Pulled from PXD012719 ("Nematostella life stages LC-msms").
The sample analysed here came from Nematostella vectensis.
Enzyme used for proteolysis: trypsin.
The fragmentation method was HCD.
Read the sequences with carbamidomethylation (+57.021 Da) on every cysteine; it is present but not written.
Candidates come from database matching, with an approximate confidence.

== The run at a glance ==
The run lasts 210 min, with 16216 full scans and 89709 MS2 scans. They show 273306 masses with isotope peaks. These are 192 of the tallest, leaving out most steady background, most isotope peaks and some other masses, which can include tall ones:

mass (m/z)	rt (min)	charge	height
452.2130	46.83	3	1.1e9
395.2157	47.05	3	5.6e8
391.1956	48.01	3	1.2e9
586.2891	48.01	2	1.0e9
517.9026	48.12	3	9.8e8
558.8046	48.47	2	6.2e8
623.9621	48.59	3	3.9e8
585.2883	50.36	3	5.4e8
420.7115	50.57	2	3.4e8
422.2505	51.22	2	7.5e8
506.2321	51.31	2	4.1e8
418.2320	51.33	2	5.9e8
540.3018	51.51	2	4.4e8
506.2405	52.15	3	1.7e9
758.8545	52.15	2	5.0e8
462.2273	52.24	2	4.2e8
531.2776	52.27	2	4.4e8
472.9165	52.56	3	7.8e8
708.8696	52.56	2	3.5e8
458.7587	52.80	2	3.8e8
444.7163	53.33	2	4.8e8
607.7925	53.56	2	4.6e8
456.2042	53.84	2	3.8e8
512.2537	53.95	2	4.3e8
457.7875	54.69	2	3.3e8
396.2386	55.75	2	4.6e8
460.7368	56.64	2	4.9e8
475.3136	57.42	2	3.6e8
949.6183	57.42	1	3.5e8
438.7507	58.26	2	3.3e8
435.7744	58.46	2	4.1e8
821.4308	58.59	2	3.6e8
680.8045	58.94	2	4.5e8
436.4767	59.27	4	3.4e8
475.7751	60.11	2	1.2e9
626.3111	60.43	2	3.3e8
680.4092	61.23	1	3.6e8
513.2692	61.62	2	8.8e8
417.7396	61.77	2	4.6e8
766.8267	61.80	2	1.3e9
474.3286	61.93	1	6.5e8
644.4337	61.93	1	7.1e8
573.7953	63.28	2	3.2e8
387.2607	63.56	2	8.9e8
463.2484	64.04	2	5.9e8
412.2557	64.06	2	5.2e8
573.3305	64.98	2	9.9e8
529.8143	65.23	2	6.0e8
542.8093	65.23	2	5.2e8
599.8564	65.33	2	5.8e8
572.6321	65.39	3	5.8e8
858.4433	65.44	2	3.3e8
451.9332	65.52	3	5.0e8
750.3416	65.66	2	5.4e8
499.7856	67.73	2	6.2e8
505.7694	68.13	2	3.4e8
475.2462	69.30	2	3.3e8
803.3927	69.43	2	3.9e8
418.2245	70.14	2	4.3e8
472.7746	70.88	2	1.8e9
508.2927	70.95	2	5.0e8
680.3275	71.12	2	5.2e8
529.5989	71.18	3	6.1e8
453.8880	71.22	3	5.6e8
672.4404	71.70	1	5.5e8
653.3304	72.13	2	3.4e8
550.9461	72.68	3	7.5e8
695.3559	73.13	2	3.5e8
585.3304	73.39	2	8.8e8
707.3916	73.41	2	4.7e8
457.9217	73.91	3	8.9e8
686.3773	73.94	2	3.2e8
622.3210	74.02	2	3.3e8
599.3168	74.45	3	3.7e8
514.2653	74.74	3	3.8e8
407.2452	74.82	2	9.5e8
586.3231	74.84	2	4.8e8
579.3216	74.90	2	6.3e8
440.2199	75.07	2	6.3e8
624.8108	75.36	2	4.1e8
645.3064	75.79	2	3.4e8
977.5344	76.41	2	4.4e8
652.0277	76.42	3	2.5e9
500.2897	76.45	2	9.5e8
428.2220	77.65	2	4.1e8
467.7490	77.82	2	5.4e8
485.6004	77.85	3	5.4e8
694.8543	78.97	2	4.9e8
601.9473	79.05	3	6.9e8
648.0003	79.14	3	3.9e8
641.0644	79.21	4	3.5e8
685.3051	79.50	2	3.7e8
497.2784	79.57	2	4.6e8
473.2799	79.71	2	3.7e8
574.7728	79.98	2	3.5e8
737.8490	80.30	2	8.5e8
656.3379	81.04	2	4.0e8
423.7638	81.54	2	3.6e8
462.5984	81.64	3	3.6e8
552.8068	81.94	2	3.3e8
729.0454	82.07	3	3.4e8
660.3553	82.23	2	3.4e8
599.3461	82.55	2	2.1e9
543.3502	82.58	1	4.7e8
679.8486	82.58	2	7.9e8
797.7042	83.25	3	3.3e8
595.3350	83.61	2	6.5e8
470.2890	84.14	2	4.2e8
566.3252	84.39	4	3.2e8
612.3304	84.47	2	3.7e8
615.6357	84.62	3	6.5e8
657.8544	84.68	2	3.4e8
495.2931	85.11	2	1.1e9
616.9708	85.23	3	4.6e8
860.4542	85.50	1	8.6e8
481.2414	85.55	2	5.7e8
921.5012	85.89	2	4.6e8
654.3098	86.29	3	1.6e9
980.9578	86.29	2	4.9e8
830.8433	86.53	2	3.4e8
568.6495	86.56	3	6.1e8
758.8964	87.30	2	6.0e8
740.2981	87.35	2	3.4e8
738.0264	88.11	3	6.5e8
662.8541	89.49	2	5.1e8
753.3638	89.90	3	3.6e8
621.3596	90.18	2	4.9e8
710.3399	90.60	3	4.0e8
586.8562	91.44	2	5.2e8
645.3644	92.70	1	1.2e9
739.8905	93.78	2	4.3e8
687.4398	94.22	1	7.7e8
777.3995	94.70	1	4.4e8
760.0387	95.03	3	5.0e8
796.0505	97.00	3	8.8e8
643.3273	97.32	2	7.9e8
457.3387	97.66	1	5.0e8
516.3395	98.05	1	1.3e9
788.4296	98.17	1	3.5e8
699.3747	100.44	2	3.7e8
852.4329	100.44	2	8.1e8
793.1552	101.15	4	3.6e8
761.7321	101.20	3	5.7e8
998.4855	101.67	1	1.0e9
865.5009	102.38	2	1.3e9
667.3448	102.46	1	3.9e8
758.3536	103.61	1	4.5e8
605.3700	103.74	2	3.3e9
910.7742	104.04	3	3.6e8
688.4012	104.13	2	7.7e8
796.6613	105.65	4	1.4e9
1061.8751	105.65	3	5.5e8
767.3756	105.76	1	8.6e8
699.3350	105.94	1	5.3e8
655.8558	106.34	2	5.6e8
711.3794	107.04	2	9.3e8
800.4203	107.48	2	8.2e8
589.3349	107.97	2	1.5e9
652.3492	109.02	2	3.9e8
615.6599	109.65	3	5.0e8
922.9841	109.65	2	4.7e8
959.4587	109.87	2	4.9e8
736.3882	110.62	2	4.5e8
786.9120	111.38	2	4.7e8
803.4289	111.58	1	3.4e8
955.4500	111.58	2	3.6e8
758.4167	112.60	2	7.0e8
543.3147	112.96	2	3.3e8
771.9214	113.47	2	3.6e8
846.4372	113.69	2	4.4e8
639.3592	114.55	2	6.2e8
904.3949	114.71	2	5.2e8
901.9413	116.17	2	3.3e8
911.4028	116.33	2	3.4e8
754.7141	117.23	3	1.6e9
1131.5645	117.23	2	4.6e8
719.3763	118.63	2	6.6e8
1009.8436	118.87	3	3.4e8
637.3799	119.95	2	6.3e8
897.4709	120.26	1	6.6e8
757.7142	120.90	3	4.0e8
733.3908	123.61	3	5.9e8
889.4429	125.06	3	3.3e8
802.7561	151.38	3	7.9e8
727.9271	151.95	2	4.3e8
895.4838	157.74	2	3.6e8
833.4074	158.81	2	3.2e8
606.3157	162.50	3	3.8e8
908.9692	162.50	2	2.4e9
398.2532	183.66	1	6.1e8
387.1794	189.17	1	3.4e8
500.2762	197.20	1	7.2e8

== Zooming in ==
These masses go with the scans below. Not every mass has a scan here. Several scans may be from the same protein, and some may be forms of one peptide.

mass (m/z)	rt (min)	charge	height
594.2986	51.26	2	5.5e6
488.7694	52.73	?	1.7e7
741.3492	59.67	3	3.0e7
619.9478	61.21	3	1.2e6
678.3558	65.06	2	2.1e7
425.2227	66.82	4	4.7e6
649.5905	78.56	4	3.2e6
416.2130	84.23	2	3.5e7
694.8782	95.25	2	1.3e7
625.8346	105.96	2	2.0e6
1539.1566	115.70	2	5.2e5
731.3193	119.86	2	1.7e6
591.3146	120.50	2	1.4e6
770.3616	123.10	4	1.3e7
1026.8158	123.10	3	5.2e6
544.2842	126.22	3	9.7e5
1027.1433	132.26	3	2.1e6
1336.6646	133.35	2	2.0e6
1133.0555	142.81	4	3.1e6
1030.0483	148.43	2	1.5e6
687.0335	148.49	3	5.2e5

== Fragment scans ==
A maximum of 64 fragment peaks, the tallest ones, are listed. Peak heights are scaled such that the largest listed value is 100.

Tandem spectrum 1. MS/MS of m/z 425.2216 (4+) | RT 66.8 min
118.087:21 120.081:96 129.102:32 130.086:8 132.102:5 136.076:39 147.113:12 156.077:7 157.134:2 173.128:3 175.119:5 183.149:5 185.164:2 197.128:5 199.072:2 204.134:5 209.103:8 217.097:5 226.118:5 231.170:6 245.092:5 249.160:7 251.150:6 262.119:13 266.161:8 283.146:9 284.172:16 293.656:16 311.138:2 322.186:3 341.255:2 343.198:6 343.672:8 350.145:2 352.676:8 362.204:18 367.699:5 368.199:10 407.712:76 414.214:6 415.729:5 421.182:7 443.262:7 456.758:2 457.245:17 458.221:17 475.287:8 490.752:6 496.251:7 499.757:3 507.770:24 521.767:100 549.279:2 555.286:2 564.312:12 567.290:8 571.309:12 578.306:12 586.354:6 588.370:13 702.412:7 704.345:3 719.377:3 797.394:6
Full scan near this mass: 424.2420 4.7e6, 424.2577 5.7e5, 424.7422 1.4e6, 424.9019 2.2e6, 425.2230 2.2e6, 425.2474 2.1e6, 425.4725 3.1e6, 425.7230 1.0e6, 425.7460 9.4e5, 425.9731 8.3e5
Best hit: DKVDIFYLHAPDHK - 0.99
From: NADP-dependent oxidoreductase domain-containing protein (NEMVEDRAFT_v1g166341, A7S4K0)
Fragment ions: y1 +K (147.113), y2 +H (284.172), y4 +PD (496.251), y5 +A (567.290), y6 +H (704.345), y6++ (352.676), y8++ +YL (490.752), y10+++ +IF (414.214), b3 +DKV (343.198), b4 +D (458.221), b5 +I (571.309), y1-H2O (129.102), y1-NH3 (130.086), y2-H2O (266.161), y5-H2O (549.279), y6-H2O++ (343.672), y9-H2O++ (555.286), b2-H2O (226.118), internal LHA (322.186), internal PDH (350.145), internal HAPD (421.182), immonium F (120.081), immonium Y (136.076)

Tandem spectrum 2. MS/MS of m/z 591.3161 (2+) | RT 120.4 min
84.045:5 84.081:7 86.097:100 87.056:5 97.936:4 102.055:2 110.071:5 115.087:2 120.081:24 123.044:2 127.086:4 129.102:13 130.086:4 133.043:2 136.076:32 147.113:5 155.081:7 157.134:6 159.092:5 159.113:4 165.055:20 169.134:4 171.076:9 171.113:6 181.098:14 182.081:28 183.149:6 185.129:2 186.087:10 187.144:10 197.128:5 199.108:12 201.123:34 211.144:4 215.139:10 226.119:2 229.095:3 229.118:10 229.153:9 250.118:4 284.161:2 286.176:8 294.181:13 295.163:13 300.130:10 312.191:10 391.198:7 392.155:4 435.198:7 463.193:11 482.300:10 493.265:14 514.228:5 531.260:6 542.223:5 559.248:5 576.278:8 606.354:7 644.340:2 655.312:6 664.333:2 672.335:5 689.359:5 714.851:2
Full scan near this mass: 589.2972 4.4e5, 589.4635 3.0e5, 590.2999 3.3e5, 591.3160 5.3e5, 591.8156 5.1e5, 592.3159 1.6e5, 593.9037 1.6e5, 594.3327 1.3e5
Best hit: ANNYILPTLY - 0.99
From: NADP-dependent oxidoreductase domain-containing protein (NEMVEDRAFT_v1g166341, A7S4K0)
Fragment ions: y1 +Y (182.081), y2 +L (295.163), y4 +PT (493.265), y5 +L (606.354), b2 +AN (186.087), b3 +N (300.130), b4 +Y (463.193), b5 +I (576.278), b6 +L (689.359), b5-NH3 (559.248), b6-NH3 (672.335), a4 (435.198), internal PT-CO (171.113), internal PT-H2O (181.098), internal LP-CO (183.149), internal TL-CO (187.144), internal TL-H2O (197.128), internal PT (199.108), internal LP (211.144), internal TL (215.139), internal NN (229.095), internal LPT-H2O (294.181), internal LPT (312.191), internal NYI (391.198), internal NNY (392.155), immonium L/I (86.097), immonium N (87.056), immonium Y (136.076)

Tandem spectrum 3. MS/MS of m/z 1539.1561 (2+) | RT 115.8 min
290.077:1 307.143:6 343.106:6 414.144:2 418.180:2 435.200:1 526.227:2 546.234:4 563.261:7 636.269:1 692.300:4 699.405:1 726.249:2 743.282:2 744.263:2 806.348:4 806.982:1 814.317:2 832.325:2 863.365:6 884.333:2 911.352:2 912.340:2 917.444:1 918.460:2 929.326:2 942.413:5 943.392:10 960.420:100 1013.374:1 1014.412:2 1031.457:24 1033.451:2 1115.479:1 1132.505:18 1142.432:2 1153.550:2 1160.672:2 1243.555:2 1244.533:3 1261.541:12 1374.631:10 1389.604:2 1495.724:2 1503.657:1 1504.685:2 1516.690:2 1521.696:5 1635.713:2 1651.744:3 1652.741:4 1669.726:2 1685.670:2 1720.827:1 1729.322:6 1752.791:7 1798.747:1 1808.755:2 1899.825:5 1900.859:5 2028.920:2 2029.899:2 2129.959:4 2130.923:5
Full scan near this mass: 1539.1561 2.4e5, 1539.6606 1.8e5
Best hit: ECAANGGTWTEFTNYLETAPGNEQQCK with an M+1 precursor - 0.70; else ECAAN[Deamidated]GGTWTEFTNYLETAPGNEQQCK - 0.25
From: Protein DD3-3 (NEMVEDRAFT_v1g237252, A7SGR6)
Fragment ions (first sequence): y2 +CK (307.143), y3 +Q (435.200), y4 +Q (563.261), y5 +E (692.300), y6 +N (806.348), y7 +G (863.365), y8 +P (960.420), y9 +A (1031.457), y10 +T (1132.505), y11 +E (1261.541), y12 +L (1374.631), y14 +NY (1651.744), y15 +T (1752.791), y16 +F (1899.825), y17 +E (2028.920), y18 +T (2129.959), b2 +EC (290.077), y3-NH3 (418.180), y4-NH3 (546.234), y8-H2O (942.413), y8-NH3 (943.392), y9-NH3 (1014.412), y10-NH3 (1115.479), y11-H2O (1243.555), y11-NH3 (1244.533), b3-H2O (343.106), b4-H2O (414.144), b8-H2O (743.282), b8-NH3 (744.263), b15-NH3 (1685.670), b16-NH3 (1798.747), internal FTNY (526.227), y14 isotope (1652.741)

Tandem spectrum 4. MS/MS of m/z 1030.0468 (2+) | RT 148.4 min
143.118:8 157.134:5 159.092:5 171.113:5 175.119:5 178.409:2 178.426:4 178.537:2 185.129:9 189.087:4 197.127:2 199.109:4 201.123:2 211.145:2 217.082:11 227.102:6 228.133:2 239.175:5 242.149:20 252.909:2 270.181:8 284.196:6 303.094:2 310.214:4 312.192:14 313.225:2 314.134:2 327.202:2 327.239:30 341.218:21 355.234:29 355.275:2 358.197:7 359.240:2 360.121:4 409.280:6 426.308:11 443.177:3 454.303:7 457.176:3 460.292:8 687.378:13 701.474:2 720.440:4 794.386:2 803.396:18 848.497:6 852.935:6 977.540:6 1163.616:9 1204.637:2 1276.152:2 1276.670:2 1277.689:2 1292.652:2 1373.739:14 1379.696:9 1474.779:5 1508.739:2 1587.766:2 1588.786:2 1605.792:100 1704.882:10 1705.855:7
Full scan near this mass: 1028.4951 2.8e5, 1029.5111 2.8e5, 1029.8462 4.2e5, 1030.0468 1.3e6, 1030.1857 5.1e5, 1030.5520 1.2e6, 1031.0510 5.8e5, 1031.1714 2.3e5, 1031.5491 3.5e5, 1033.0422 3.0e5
Best hit: ALGIVPESEWEQFITALR - 0.99
From: tRNA (cytosine(34)-C(5))-methyltransferase (NEMVEDRAFT_v1g20689, A7SAM8)
Fragment ions: y1 +R (175.119), y3 +AL (359.240), y4 +T (460.292), y6 +FI (720.440), y7 +Q (848.497), y8 +E (977.540), y9 +W (1163.616), y10 +E (1292.652), y11 +S (1379.696), y12 +E (1508.739), y13 +P (1605.792), y13++ (803.396), y14++ +V (852.935), b2 +AL (185.129), b3 +G (242.149), b4 +I (355.234), b5 +V (454.303), y13-H2O (1587.766), y13-H2O++ (794.386), a2 (157.134), a4 (327.239), a5 (426.308), internal LG-CO (143.118), internal LG (171.113), internal ES-CO (189.087), internal VP (197.127), internal PE-CO (199.109), internal ES (217.082), internal PE (227.102), internal GIV (270.181), internal LGI (284.196), internal IVP (310.214), internal PES (314.134), internal PESE (443.177), immonium W (159.092)

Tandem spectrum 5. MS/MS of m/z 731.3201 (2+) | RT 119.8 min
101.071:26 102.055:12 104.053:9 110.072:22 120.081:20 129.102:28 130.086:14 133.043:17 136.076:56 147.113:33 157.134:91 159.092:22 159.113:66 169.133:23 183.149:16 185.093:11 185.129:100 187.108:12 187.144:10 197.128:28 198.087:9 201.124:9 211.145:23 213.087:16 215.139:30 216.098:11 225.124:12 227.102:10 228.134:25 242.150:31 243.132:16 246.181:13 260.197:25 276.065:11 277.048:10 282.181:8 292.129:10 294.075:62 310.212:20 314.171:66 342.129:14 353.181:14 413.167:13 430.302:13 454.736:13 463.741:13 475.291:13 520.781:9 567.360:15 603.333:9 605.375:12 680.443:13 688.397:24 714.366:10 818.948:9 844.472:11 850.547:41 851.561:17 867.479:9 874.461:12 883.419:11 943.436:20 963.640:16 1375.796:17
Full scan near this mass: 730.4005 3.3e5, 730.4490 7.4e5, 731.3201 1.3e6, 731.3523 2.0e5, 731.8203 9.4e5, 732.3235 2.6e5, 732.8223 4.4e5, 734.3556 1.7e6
Best hit: INMCPPGIWVCD - 0.75
From: Uncharacterized protein (NEMVEDRAFT_v1g245425, A7SI35), if the peptide is right
Fragment ions: y2 +CD (294.075), y8 (943.436), b2 +IN (228.134), b8 (883.419), y2-H2O (276.065), immonium M (104.053), immonium C(cam) (133.043), immonium W (159.092)

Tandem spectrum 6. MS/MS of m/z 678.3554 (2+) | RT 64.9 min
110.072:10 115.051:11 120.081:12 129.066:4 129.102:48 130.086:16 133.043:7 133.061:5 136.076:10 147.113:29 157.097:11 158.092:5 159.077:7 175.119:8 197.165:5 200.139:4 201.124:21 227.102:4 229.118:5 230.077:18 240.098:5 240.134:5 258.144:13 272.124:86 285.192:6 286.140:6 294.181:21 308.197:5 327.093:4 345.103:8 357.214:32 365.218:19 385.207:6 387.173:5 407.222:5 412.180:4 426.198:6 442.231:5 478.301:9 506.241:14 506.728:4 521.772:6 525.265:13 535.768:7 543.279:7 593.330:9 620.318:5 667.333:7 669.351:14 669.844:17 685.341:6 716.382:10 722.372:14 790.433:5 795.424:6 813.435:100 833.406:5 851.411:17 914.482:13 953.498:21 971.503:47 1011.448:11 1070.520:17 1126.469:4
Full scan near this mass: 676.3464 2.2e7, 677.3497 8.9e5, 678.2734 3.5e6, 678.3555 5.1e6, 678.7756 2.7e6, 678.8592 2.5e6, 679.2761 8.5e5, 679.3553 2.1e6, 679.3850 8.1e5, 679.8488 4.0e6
Best hit: VGDIGTPPITEEK - 0.99
From: Chitin-binding type-4 domain-containing protein (NEMVEDRAFT_v1g129650, A7SSA3)
Fragment ions: y1 +K (147.113), y4 +TEE (506.241), y6 +PI (716.382), y7 +P (813.435), y7++ (407.222), y8 +T (914.482), y9 +G (971.503), b2 +VG (157.097), b3 +D (272.124), b4 +I (385.207), b5 +G (442.231), b6 +T (543.279), y1-NH3 (130.086), y2-H2O (258.144), y7-H2O (795.424), y9-H2O (953.498), b6-H2O (525.265), a2 (129.102), a4 (357.214), parent-H2O++ (669.351), parent-NH3++ (669.844), internal GT (159.077), internal DI-CO (201.124), internal DI (229.118), internal GDI (286.140), internal PPI (308.197), internal PPITEE (667.333)

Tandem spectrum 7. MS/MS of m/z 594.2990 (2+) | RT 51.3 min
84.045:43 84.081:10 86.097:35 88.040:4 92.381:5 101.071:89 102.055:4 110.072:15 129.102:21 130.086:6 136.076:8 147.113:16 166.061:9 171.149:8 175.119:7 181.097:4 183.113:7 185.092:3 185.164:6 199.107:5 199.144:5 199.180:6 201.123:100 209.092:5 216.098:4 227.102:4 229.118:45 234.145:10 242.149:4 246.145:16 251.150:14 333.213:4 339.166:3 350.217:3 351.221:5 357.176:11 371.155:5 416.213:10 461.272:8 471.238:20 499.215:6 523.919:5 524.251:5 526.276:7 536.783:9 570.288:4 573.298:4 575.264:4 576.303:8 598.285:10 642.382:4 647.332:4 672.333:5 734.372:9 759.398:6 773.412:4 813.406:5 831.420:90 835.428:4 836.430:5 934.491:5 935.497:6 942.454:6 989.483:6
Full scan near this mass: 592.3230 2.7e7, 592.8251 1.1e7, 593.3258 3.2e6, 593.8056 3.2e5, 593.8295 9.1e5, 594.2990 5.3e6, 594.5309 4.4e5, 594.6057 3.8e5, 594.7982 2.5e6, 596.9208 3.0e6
Best hit: DLQPSADQVSK - 0.99
From: Very long-chain specific acyl-CoA dehydrogenase, mitochondrial (NEMVEDRAFT_v1g226991, A7SA87)
Fragment ions: y1 +K (147.113), y2 +S (234.145), y3 +V (333.213), y4 +Q (461.272), y5 +D (576.303), y6 +A (647.332), y7 +S (734.372), y8 +P (831.420), y8++ (416.213), y10++ +LQ (536.783), b2 +DL (229.118), b3 +Q (357.176), y1-H2O (129.102), y1-NH3 (130.086), y8-H2O (813.406), y9-NH3 (942.454), y9-H2O++ (471.238), b3-H2O (339.166), a1 (88.040), a2 (201.123), internal PS (185.092), internal LQ (242.149), internal PSAD (371.155), internal PSADQ (499.215), internal PSADQV (598.285), immonium Q-NH3 (84.045), immonium K-NH3 (84.081), immonium L/I (86.097), immonium Q (101.071)

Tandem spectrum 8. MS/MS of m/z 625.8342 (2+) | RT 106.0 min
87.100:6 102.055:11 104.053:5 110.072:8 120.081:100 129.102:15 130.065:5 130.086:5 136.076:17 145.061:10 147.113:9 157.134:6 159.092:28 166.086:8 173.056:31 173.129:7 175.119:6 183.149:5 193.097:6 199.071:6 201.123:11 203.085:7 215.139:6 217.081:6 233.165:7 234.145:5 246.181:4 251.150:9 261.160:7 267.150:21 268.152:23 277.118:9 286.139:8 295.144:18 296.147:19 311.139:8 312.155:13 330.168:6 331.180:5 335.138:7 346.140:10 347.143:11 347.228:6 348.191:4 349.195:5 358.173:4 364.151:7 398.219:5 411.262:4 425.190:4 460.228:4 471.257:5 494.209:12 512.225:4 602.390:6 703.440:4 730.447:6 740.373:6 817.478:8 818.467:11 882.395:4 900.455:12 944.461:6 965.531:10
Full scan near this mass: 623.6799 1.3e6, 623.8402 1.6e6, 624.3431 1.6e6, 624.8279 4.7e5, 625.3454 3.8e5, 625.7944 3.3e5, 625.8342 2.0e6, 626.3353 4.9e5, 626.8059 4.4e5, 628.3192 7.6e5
Best hit: [Carbamyl]-EIFDTLDKVK - 0.90
From: NADP-dependent oxidoreductase domain-containing protein (NEMVEDRAFT_v1g166341, A7S4K0)
Fragment ions: y1 +K (147.113), y2 +V (246.181), y5 +LDK (602.390), y6 +T (703.440), y7 +D (818.467), y8 +F (965.531), b1 +[Carbamyl]-E (173.056), b2 +I (286.139), y1-H2O (129.102), y1-NH3 (130.086), a1 (145.061), internal DTL-H2O (312.155), internal DTL (330.168), internal FDT-H2O (346.140), internal FDT (364.151), immonium E (102.055), immonium F (120.081)

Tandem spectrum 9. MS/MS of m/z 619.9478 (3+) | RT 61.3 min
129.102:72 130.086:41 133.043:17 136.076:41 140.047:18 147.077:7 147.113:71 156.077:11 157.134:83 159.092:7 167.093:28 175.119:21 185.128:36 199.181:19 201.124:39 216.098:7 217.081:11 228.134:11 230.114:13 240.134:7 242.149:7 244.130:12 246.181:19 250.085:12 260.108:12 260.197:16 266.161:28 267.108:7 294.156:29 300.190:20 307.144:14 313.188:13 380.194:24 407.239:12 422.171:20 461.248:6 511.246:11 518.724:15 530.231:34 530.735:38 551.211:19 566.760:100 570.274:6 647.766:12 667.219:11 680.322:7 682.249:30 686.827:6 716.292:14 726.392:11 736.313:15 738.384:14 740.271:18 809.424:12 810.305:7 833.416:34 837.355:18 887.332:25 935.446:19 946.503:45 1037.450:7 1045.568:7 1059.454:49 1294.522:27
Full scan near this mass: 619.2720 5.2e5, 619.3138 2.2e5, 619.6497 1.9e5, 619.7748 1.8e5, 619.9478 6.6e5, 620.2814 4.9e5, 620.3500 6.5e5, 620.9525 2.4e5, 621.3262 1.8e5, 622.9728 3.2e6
Best hit: ALIEHPCNLQMECDK - 0.99
From: Zinc finger protein 330 (NEMVEDRAFT_v1g53521, A7SH11)
Fragment ions: y1 +K (147.113), y3 +CD (422.171), y4 +E (551.211), y5 +M (682.249), y6 +Q (810.305), y8 +NL (1037.450), y10 +PC (1294.522), y10++ (647.766), y11++ +H (716.292), y13++ +IE (837.355), b2 +AL (185.128), b8 (935.446), y1-H2O (129.102), y1-NH3 (130.086), y2-H2O (244.130), y4-H2O++ (267.108), a2 (157.134), internal IEH (380.194), immonium C(cam) (133.043)

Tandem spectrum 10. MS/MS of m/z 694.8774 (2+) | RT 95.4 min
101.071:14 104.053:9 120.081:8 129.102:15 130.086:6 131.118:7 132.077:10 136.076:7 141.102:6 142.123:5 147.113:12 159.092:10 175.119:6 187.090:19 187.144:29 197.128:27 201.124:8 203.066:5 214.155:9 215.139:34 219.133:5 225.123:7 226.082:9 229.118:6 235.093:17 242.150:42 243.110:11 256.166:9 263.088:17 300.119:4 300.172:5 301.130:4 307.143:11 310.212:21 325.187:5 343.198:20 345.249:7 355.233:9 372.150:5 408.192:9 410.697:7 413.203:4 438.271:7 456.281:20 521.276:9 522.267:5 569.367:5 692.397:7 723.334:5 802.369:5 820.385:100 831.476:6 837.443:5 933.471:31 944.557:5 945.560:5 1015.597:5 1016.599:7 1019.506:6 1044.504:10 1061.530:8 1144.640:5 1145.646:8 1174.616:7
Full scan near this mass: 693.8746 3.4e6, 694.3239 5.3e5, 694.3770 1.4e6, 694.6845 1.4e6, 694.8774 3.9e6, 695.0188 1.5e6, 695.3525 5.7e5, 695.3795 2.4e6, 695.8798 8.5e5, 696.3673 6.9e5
Best hit: ITLQLPSDLTCK - 0.99
From: Chitin-binding type-4 domain-containing protein (NEMVEDRAFT_v1g129650, A7SSA3)
Fragment ions: y1 +K (147.113), y2 +C (307.143), y3 +T (408.192), y4 +L (521.276), y6 +SD (723.334), y7 +P (820.385), y7++ (410.697), y8 +L (933.471), y9 +Q (1061.530), y10 +L (1174.616), b2 +IT (215.139), b4 +LQ (456.281), b5 +L (569.367), y1-H2O (129.102), y1-NH3 (130.086), y7-H2O (802.369), y9-NH3 (1044.504), y9-H2O++ (522.267), b2-H2O (197.128), b3-H2O (310.212), b4-H2O (438.271), a2 (187.144), internal DL-CO (201.124), internal SD (203.066), internal LQ-CO (214.155), internal DL (229.118), internal LQ (242.150), internal PSD (300.119), internal TLQ-H2O (325.187), internal TLQ (343.198), internal LQL (355.233), internal LPSD (413.203), immonium Q (101.071)

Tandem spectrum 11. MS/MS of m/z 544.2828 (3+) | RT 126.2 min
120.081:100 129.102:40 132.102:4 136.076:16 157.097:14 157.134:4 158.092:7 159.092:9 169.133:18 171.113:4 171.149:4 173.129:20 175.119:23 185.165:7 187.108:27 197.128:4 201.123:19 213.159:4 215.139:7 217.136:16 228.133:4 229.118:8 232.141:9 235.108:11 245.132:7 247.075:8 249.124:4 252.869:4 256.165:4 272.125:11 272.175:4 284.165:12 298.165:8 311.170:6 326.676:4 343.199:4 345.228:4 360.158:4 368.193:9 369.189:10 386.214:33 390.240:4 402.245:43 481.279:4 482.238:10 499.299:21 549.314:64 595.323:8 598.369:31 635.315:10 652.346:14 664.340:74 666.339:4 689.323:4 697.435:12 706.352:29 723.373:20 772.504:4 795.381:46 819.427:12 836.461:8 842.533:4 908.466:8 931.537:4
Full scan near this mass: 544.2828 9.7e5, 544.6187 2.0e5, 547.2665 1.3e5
Best hit: NPVGNIGALMDFGLGR - 0.99
From: Very long-chain specific acyl-CoA dehydrogenase, mitochondrial (NEMVEDRAFT_v1g226991, A7SA87)
Fragment ions: y1 +R (175.119), y2 +G (232.141), y3 +L (345.228), y4 +G (402.245), y5 +F (549.314), y6 +D (664.340), y7 +M (795.381), y8 +L (908.466), b3 +NPV (311.170), b4 +G (368.193), b5 +N (482.238), b6 +I (595.323), b7 +G (652.346), b8 +A (723.373), b9 +L (836.461), y1-NH3 (158.092), b7-NH3 (635.315), b8-NH3 (706.352), b9-NH3 (819.427), internal PV-CO (169.133), internal IG (171.113), internal PV (197.128), internal LM-CO (217.136), internal NI (228.133), internal LM (245.132), internal MD (247.075), internal LMD (360.158), internal PVGNI (481.279), immonium F (120.081)
Likely also present: GVVGDVVASFVVLPNR (3+, m/z 543.31): b2 (157.097), b3 (256.165), y3 (386.214), y4 (499.299), y5 (598.369), y6 (697.435), y8 (931.537)

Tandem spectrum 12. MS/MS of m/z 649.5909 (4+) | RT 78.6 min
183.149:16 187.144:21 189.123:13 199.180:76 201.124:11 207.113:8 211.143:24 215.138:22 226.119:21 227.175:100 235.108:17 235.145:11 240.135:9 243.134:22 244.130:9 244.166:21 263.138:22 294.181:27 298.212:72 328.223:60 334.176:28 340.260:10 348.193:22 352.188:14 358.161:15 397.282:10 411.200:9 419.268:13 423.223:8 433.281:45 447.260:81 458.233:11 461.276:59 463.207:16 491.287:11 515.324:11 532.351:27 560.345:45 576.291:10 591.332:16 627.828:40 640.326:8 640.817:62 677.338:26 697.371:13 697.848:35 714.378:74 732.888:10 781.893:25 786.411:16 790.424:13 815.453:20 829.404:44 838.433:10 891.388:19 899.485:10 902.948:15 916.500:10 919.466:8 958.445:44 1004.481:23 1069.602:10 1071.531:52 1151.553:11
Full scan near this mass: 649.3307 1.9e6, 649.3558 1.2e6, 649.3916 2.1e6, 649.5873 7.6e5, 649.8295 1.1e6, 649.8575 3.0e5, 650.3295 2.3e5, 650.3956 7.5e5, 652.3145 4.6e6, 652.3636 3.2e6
Best hit: DKVDIFYLHAPDHKTPIEESLK - 0.90
From: NADP-dependent oxidoreductase domain-containing protein (NEMVEDRAFT_v1g166341, A7S4K0)
Fragment ions: y7 (815.453), y8 +T (916.500), y10++ +HK (591.332), y12++ +PD (697.371), y13++ +A (732.888), b2 +DK (244.130), y11-NH3++ (640.326), b2-H2O (226.119)

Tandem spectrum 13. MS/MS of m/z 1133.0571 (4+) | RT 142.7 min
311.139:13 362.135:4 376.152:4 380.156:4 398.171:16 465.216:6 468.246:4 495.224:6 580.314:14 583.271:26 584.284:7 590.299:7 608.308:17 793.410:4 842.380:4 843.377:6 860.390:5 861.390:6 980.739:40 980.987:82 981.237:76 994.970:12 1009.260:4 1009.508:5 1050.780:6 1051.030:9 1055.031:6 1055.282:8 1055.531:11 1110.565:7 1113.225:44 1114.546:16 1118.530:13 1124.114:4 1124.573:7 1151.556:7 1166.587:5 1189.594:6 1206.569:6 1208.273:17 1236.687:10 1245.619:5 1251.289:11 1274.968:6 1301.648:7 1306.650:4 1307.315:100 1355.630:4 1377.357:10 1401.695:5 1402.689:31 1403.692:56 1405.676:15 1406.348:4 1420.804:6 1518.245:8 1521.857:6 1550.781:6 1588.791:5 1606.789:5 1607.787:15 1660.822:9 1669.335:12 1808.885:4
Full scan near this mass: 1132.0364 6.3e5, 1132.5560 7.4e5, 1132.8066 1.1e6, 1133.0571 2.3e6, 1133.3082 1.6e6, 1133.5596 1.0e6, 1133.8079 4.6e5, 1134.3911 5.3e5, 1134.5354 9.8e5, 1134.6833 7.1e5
Best hit: FYSPIPAEGLDPEVAEALITRPGDREDELLDISQELEDER with an M+2 precursor - 0.90
From: Uncharacterized protein (NEMVEDRAFT_v1g204606, A7RZU7)
Fragment ions: y9 (1118.530), y13 (1588.791), y16++ +RED (994.970), y29++ (1669.335), y29+++ (1113.225), y30+++ +D (1151.556), y32+++ +GL (1208.273), y33+++ +E (1251.289), y34+++ +A (1274.968), y35+++ +P (1307.315), y37+++ +PI (1377.357), y38+++ +S (1406.348), y38++++ (1055.031), b2 +FY (311.139), b3 +S (398.171), b4 +P (495.224), b5 +I (608.308), y29-NH3++ (1660.822), b3-H2O (380.156), b5-H2O (590.299), b26-H2O++ (1403.692), a5 (580.314), internal PAEGL (468.246), internal PAEGLD (583.271), y38++++ isotope (1055.282), y38++++ 2nd isotope (1055.531)

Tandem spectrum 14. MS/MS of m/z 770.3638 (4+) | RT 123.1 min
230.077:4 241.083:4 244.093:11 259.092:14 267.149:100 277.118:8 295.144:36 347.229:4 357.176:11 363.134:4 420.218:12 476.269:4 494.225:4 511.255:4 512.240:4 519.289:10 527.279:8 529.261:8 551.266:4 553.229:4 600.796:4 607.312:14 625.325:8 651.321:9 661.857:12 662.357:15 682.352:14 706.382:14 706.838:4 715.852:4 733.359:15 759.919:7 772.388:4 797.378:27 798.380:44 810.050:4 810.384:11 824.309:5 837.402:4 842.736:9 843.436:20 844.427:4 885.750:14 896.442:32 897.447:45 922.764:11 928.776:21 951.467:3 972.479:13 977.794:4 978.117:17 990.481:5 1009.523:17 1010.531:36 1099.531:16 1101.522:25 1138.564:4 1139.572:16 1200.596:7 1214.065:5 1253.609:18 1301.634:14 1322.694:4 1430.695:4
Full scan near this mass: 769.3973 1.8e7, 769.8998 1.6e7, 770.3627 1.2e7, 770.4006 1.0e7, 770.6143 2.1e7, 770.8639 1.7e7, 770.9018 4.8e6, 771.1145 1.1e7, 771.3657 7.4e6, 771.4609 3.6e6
Best hit: FFEEVNDPAKNDELETVEEHVMESLK - 0.99
From: Very long-chain specific acyl-CoA dehydrogenase, mitochondrial (NEMVEDRAFT_v1g226991, A7SA87)
Fragment ions: y3 +SLK (347.229), y4 +E (476.269), y5 +M (607.312), y6 +V (706.382), y7 +H (843.436), y8 +E (972.479), y9 +E (1101.522), y9++ (551.266), y10 +V (1200.596), y10++ (600.796), y11 +T (1301.634), y11++ (651.321), y12 +E (1430.695), y12++ (715.852), y13++ +L (772.388), y19++ (1099.531), y19+++ (733.359), y21++ +ND (1214.065), y22+++ +V (842.736), y23+++ +E (885.750), y24+++ +E (928.776), y25+++ +F (977.794), b2 +FF (295.144), b4 +EE (553.229), b25+++ (978.117), y12-H2O++ (706.838), a2 (267.149), internal ND (230.077), internal EE-H2O (241.083), internal EE (259.092), internal FE (277.118)

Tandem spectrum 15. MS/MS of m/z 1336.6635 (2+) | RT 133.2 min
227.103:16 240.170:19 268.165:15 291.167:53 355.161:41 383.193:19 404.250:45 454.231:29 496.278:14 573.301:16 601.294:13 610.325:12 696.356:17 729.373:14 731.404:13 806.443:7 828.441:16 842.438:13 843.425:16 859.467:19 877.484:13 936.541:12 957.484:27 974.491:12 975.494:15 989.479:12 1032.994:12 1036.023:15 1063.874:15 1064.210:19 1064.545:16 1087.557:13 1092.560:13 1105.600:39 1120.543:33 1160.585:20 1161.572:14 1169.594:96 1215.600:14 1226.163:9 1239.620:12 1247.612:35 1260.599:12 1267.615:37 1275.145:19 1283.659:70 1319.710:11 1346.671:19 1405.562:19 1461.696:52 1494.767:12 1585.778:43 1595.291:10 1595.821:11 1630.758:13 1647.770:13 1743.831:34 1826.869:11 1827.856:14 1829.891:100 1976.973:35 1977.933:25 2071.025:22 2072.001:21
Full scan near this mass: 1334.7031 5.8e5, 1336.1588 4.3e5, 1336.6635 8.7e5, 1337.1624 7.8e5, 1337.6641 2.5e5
Best hit: LEPEQVFPFPEVLTQDQEEELR - 0.60
From: Very long-chain specific acyl-CoA dehydrogenase, mitochondrial (NEMVEDRAFT_v1g226991, A7SA87), if the peptide is right
Fragment ions: y10 (1260.599), y13 +PEV (1585.778), y15 +PF (1829.891), y16 +F (1976.973), y20++ (1215.600), b6 (696.356), b7 +F (843.425), b9 +PF (1087.557)

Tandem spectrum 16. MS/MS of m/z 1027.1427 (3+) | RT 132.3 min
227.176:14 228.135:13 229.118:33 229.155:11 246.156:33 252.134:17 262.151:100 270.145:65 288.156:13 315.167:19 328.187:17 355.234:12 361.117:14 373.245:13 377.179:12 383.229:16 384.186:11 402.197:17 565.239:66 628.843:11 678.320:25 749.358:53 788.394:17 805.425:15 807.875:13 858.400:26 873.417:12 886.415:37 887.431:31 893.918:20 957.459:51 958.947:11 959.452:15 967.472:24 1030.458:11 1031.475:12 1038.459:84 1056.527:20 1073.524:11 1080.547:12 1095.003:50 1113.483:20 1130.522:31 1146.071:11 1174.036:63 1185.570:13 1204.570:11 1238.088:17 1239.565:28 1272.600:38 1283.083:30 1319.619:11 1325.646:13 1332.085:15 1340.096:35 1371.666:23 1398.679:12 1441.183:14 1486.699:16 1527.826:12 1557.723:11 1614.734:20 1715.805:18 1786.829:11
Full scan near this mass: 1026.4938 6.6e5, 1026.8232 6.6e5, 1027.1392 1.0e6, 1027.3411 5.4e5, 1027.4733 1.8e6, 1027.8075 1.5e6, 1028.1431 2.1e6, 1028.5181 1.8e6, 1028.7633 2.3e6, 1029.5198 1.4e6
Best hit: ISSINSMSAICEATGADVSEVAHAIGMDSR - 0.99
From: UDP-glucose 6-dehydrogenase (NEMVEDRAFT_v1g191320, A7SMD7)
Fragment ions: y2 +SR (262.151), y3 +D (377.179), y5 +GM (565.239), y6 +I (678.320), y7 +A (749.358), y8 +H (886.415), y9 +A (957.459), y10 +V (1056.527), y11 +E (1185.570), y12 +S (1272.600), y13 +V (1371.666), y14 +D (1486.699), y15 +A (1557.723), y16 +G (1614.734), y16++ (807.875), y17 +T (1715.805), y17++ (858.400), y18 +A (1786.829), y18++ (893.918), y20++ +CE (1038.459), y21++ +I (1095.003), y22++ +A (1130.522), y23++ +S (1174.036), y24++ +M (1239.565), y25++ +S (1283.083), y26++ +N (1340.096), b3 +ISS (288.156), b3-H2O (270.145), b4-H2O (383.229), b9-H2O (873.417), internal IN (228.135), internal EV (229.118), internal SIN (315.167), internal CEA (361.117), internal SSIN (402.197)

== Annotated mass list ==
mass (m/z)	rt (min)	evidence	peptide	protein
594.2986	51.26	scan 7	DLQPSADQVSK	Very long-chain specific acyl-CoA dehydrogenase, mitochondrial (A7SA87)
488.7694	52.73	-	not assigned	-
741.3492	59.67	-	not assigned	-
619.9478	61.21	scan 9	ALIEHPCNLQMECDK	Zinc finger protein 330 (A7SH11)
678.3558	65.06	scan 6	VGDIGTPPITEEK	Chitin-binding type-4 domain-containing protein (A7SSA3)
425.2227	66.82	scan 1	DKVDIFYLHAPDHK	NADP-dependent oxidoreductase domain-containing protein (A7S4K0)
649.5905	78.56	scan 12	DKVDIFYLHAPDHKTPIEESLK	NADP-dependent oxidoreductase domain-containing protein (A7S4K0)
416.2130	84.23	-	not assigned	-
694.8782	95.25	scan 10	ITLQLPSDLTCK	Chitin-binding type-4 domain-containing protein (A7SSA3)
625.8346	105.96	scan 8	[Carbamyl]-EIFDTLDKVK	NADP-dependent oxidoreductase domain-containing protein (A7S4K0)
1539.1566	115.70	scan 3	ECAANGGTWTEFTNYLETAPGNEQQCK with an M+1 precursor (uncertain)	Protein DD3-3 (A7SGR6)
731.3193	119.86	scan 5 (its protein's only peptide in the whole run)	INMCPPGIWVCD (uncertain)	Uncharacterized protein (A7SI35), if the peptide is right (rests on one peptide)
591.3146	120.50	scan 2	ANNYILPTLY	NADP-dependent oxidoreductase domain-containing protein (A7S4K0)
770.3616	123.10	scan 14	FFEEVNDPAKNDELETVEEHVMESLK	Very long-chain specific acyl-CoA dehydrogenase, mitochondrial (A7SA87)
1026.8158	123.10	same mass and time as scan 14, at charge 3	FFEEVNDPAKNDELETVEEHVMESLK	Very long-chain specific acyl-CoA dehydrogenase, mitochondrial (A7SA87)
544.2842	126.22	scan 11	NPVGNIGALMDFGLGR	Very long-chain specific acyl-CoA dehydrogenase, mitochondrial (A7SA87)
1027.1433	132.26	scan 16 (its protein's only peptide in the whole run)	ISSINSMSAICEATGADVSEVAHAIGMDSR	UDP-glucose 6-dehydrogenase (A7SMD7) (rests on one peptide)
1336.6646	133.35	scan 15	LEPEQVFPFPEVLTQDQEEELR (uncertain)	Very long-chain specific acyl-CoA dehydrogenase, mitochondrial (A7SA87), if the peptide is right
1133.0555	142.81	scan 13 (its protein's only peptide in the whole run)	FYSPIPAEGLDPEVAEALITRPGDREDELLDISQELEDER with an M+2 precursor	Uncharacterized protein (A7RZU7) (rests on one peptide)
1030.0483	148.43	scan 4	ALGIVPESEWEQFITALR	tRNA (cytosine(34)-C(5))-methyltransferase (A7SAM8)
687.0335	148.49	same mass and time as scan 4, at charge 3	ALGIVPESEWEQFITALR	tRNA (cytosine(34)-C(5))-methyltransferase (A7SAM8)

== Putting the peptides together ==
- Scans 1, 2, 8 and 12: 4 peptides of NADP-dependent oxidoreductase domain-containing protein (NEMVEDRAFT_v1g166341, A7S4K0). These scans cover residues 97-118, 151-160 and 233-242 of its 324 residues.
- Scans 6 and 10: 2 peptides of Chitin-binding type-4 domain-containing protein (NEMVEDRAFT_v1g129650, A7SSA3). These scans cover residues 75-87 and 113-124 of its 164 residues.
- Scans 7, 11 and 14: 3 peptides of Very long-chain specific acyl-CoA dehydrogenase, mitochondrial (NEMVEDRAFT_v1g226991, A7SA87). These scans cover residues 38-63, 419-434 and 454-464 of its 580 residues. Scan 15 may belong here too.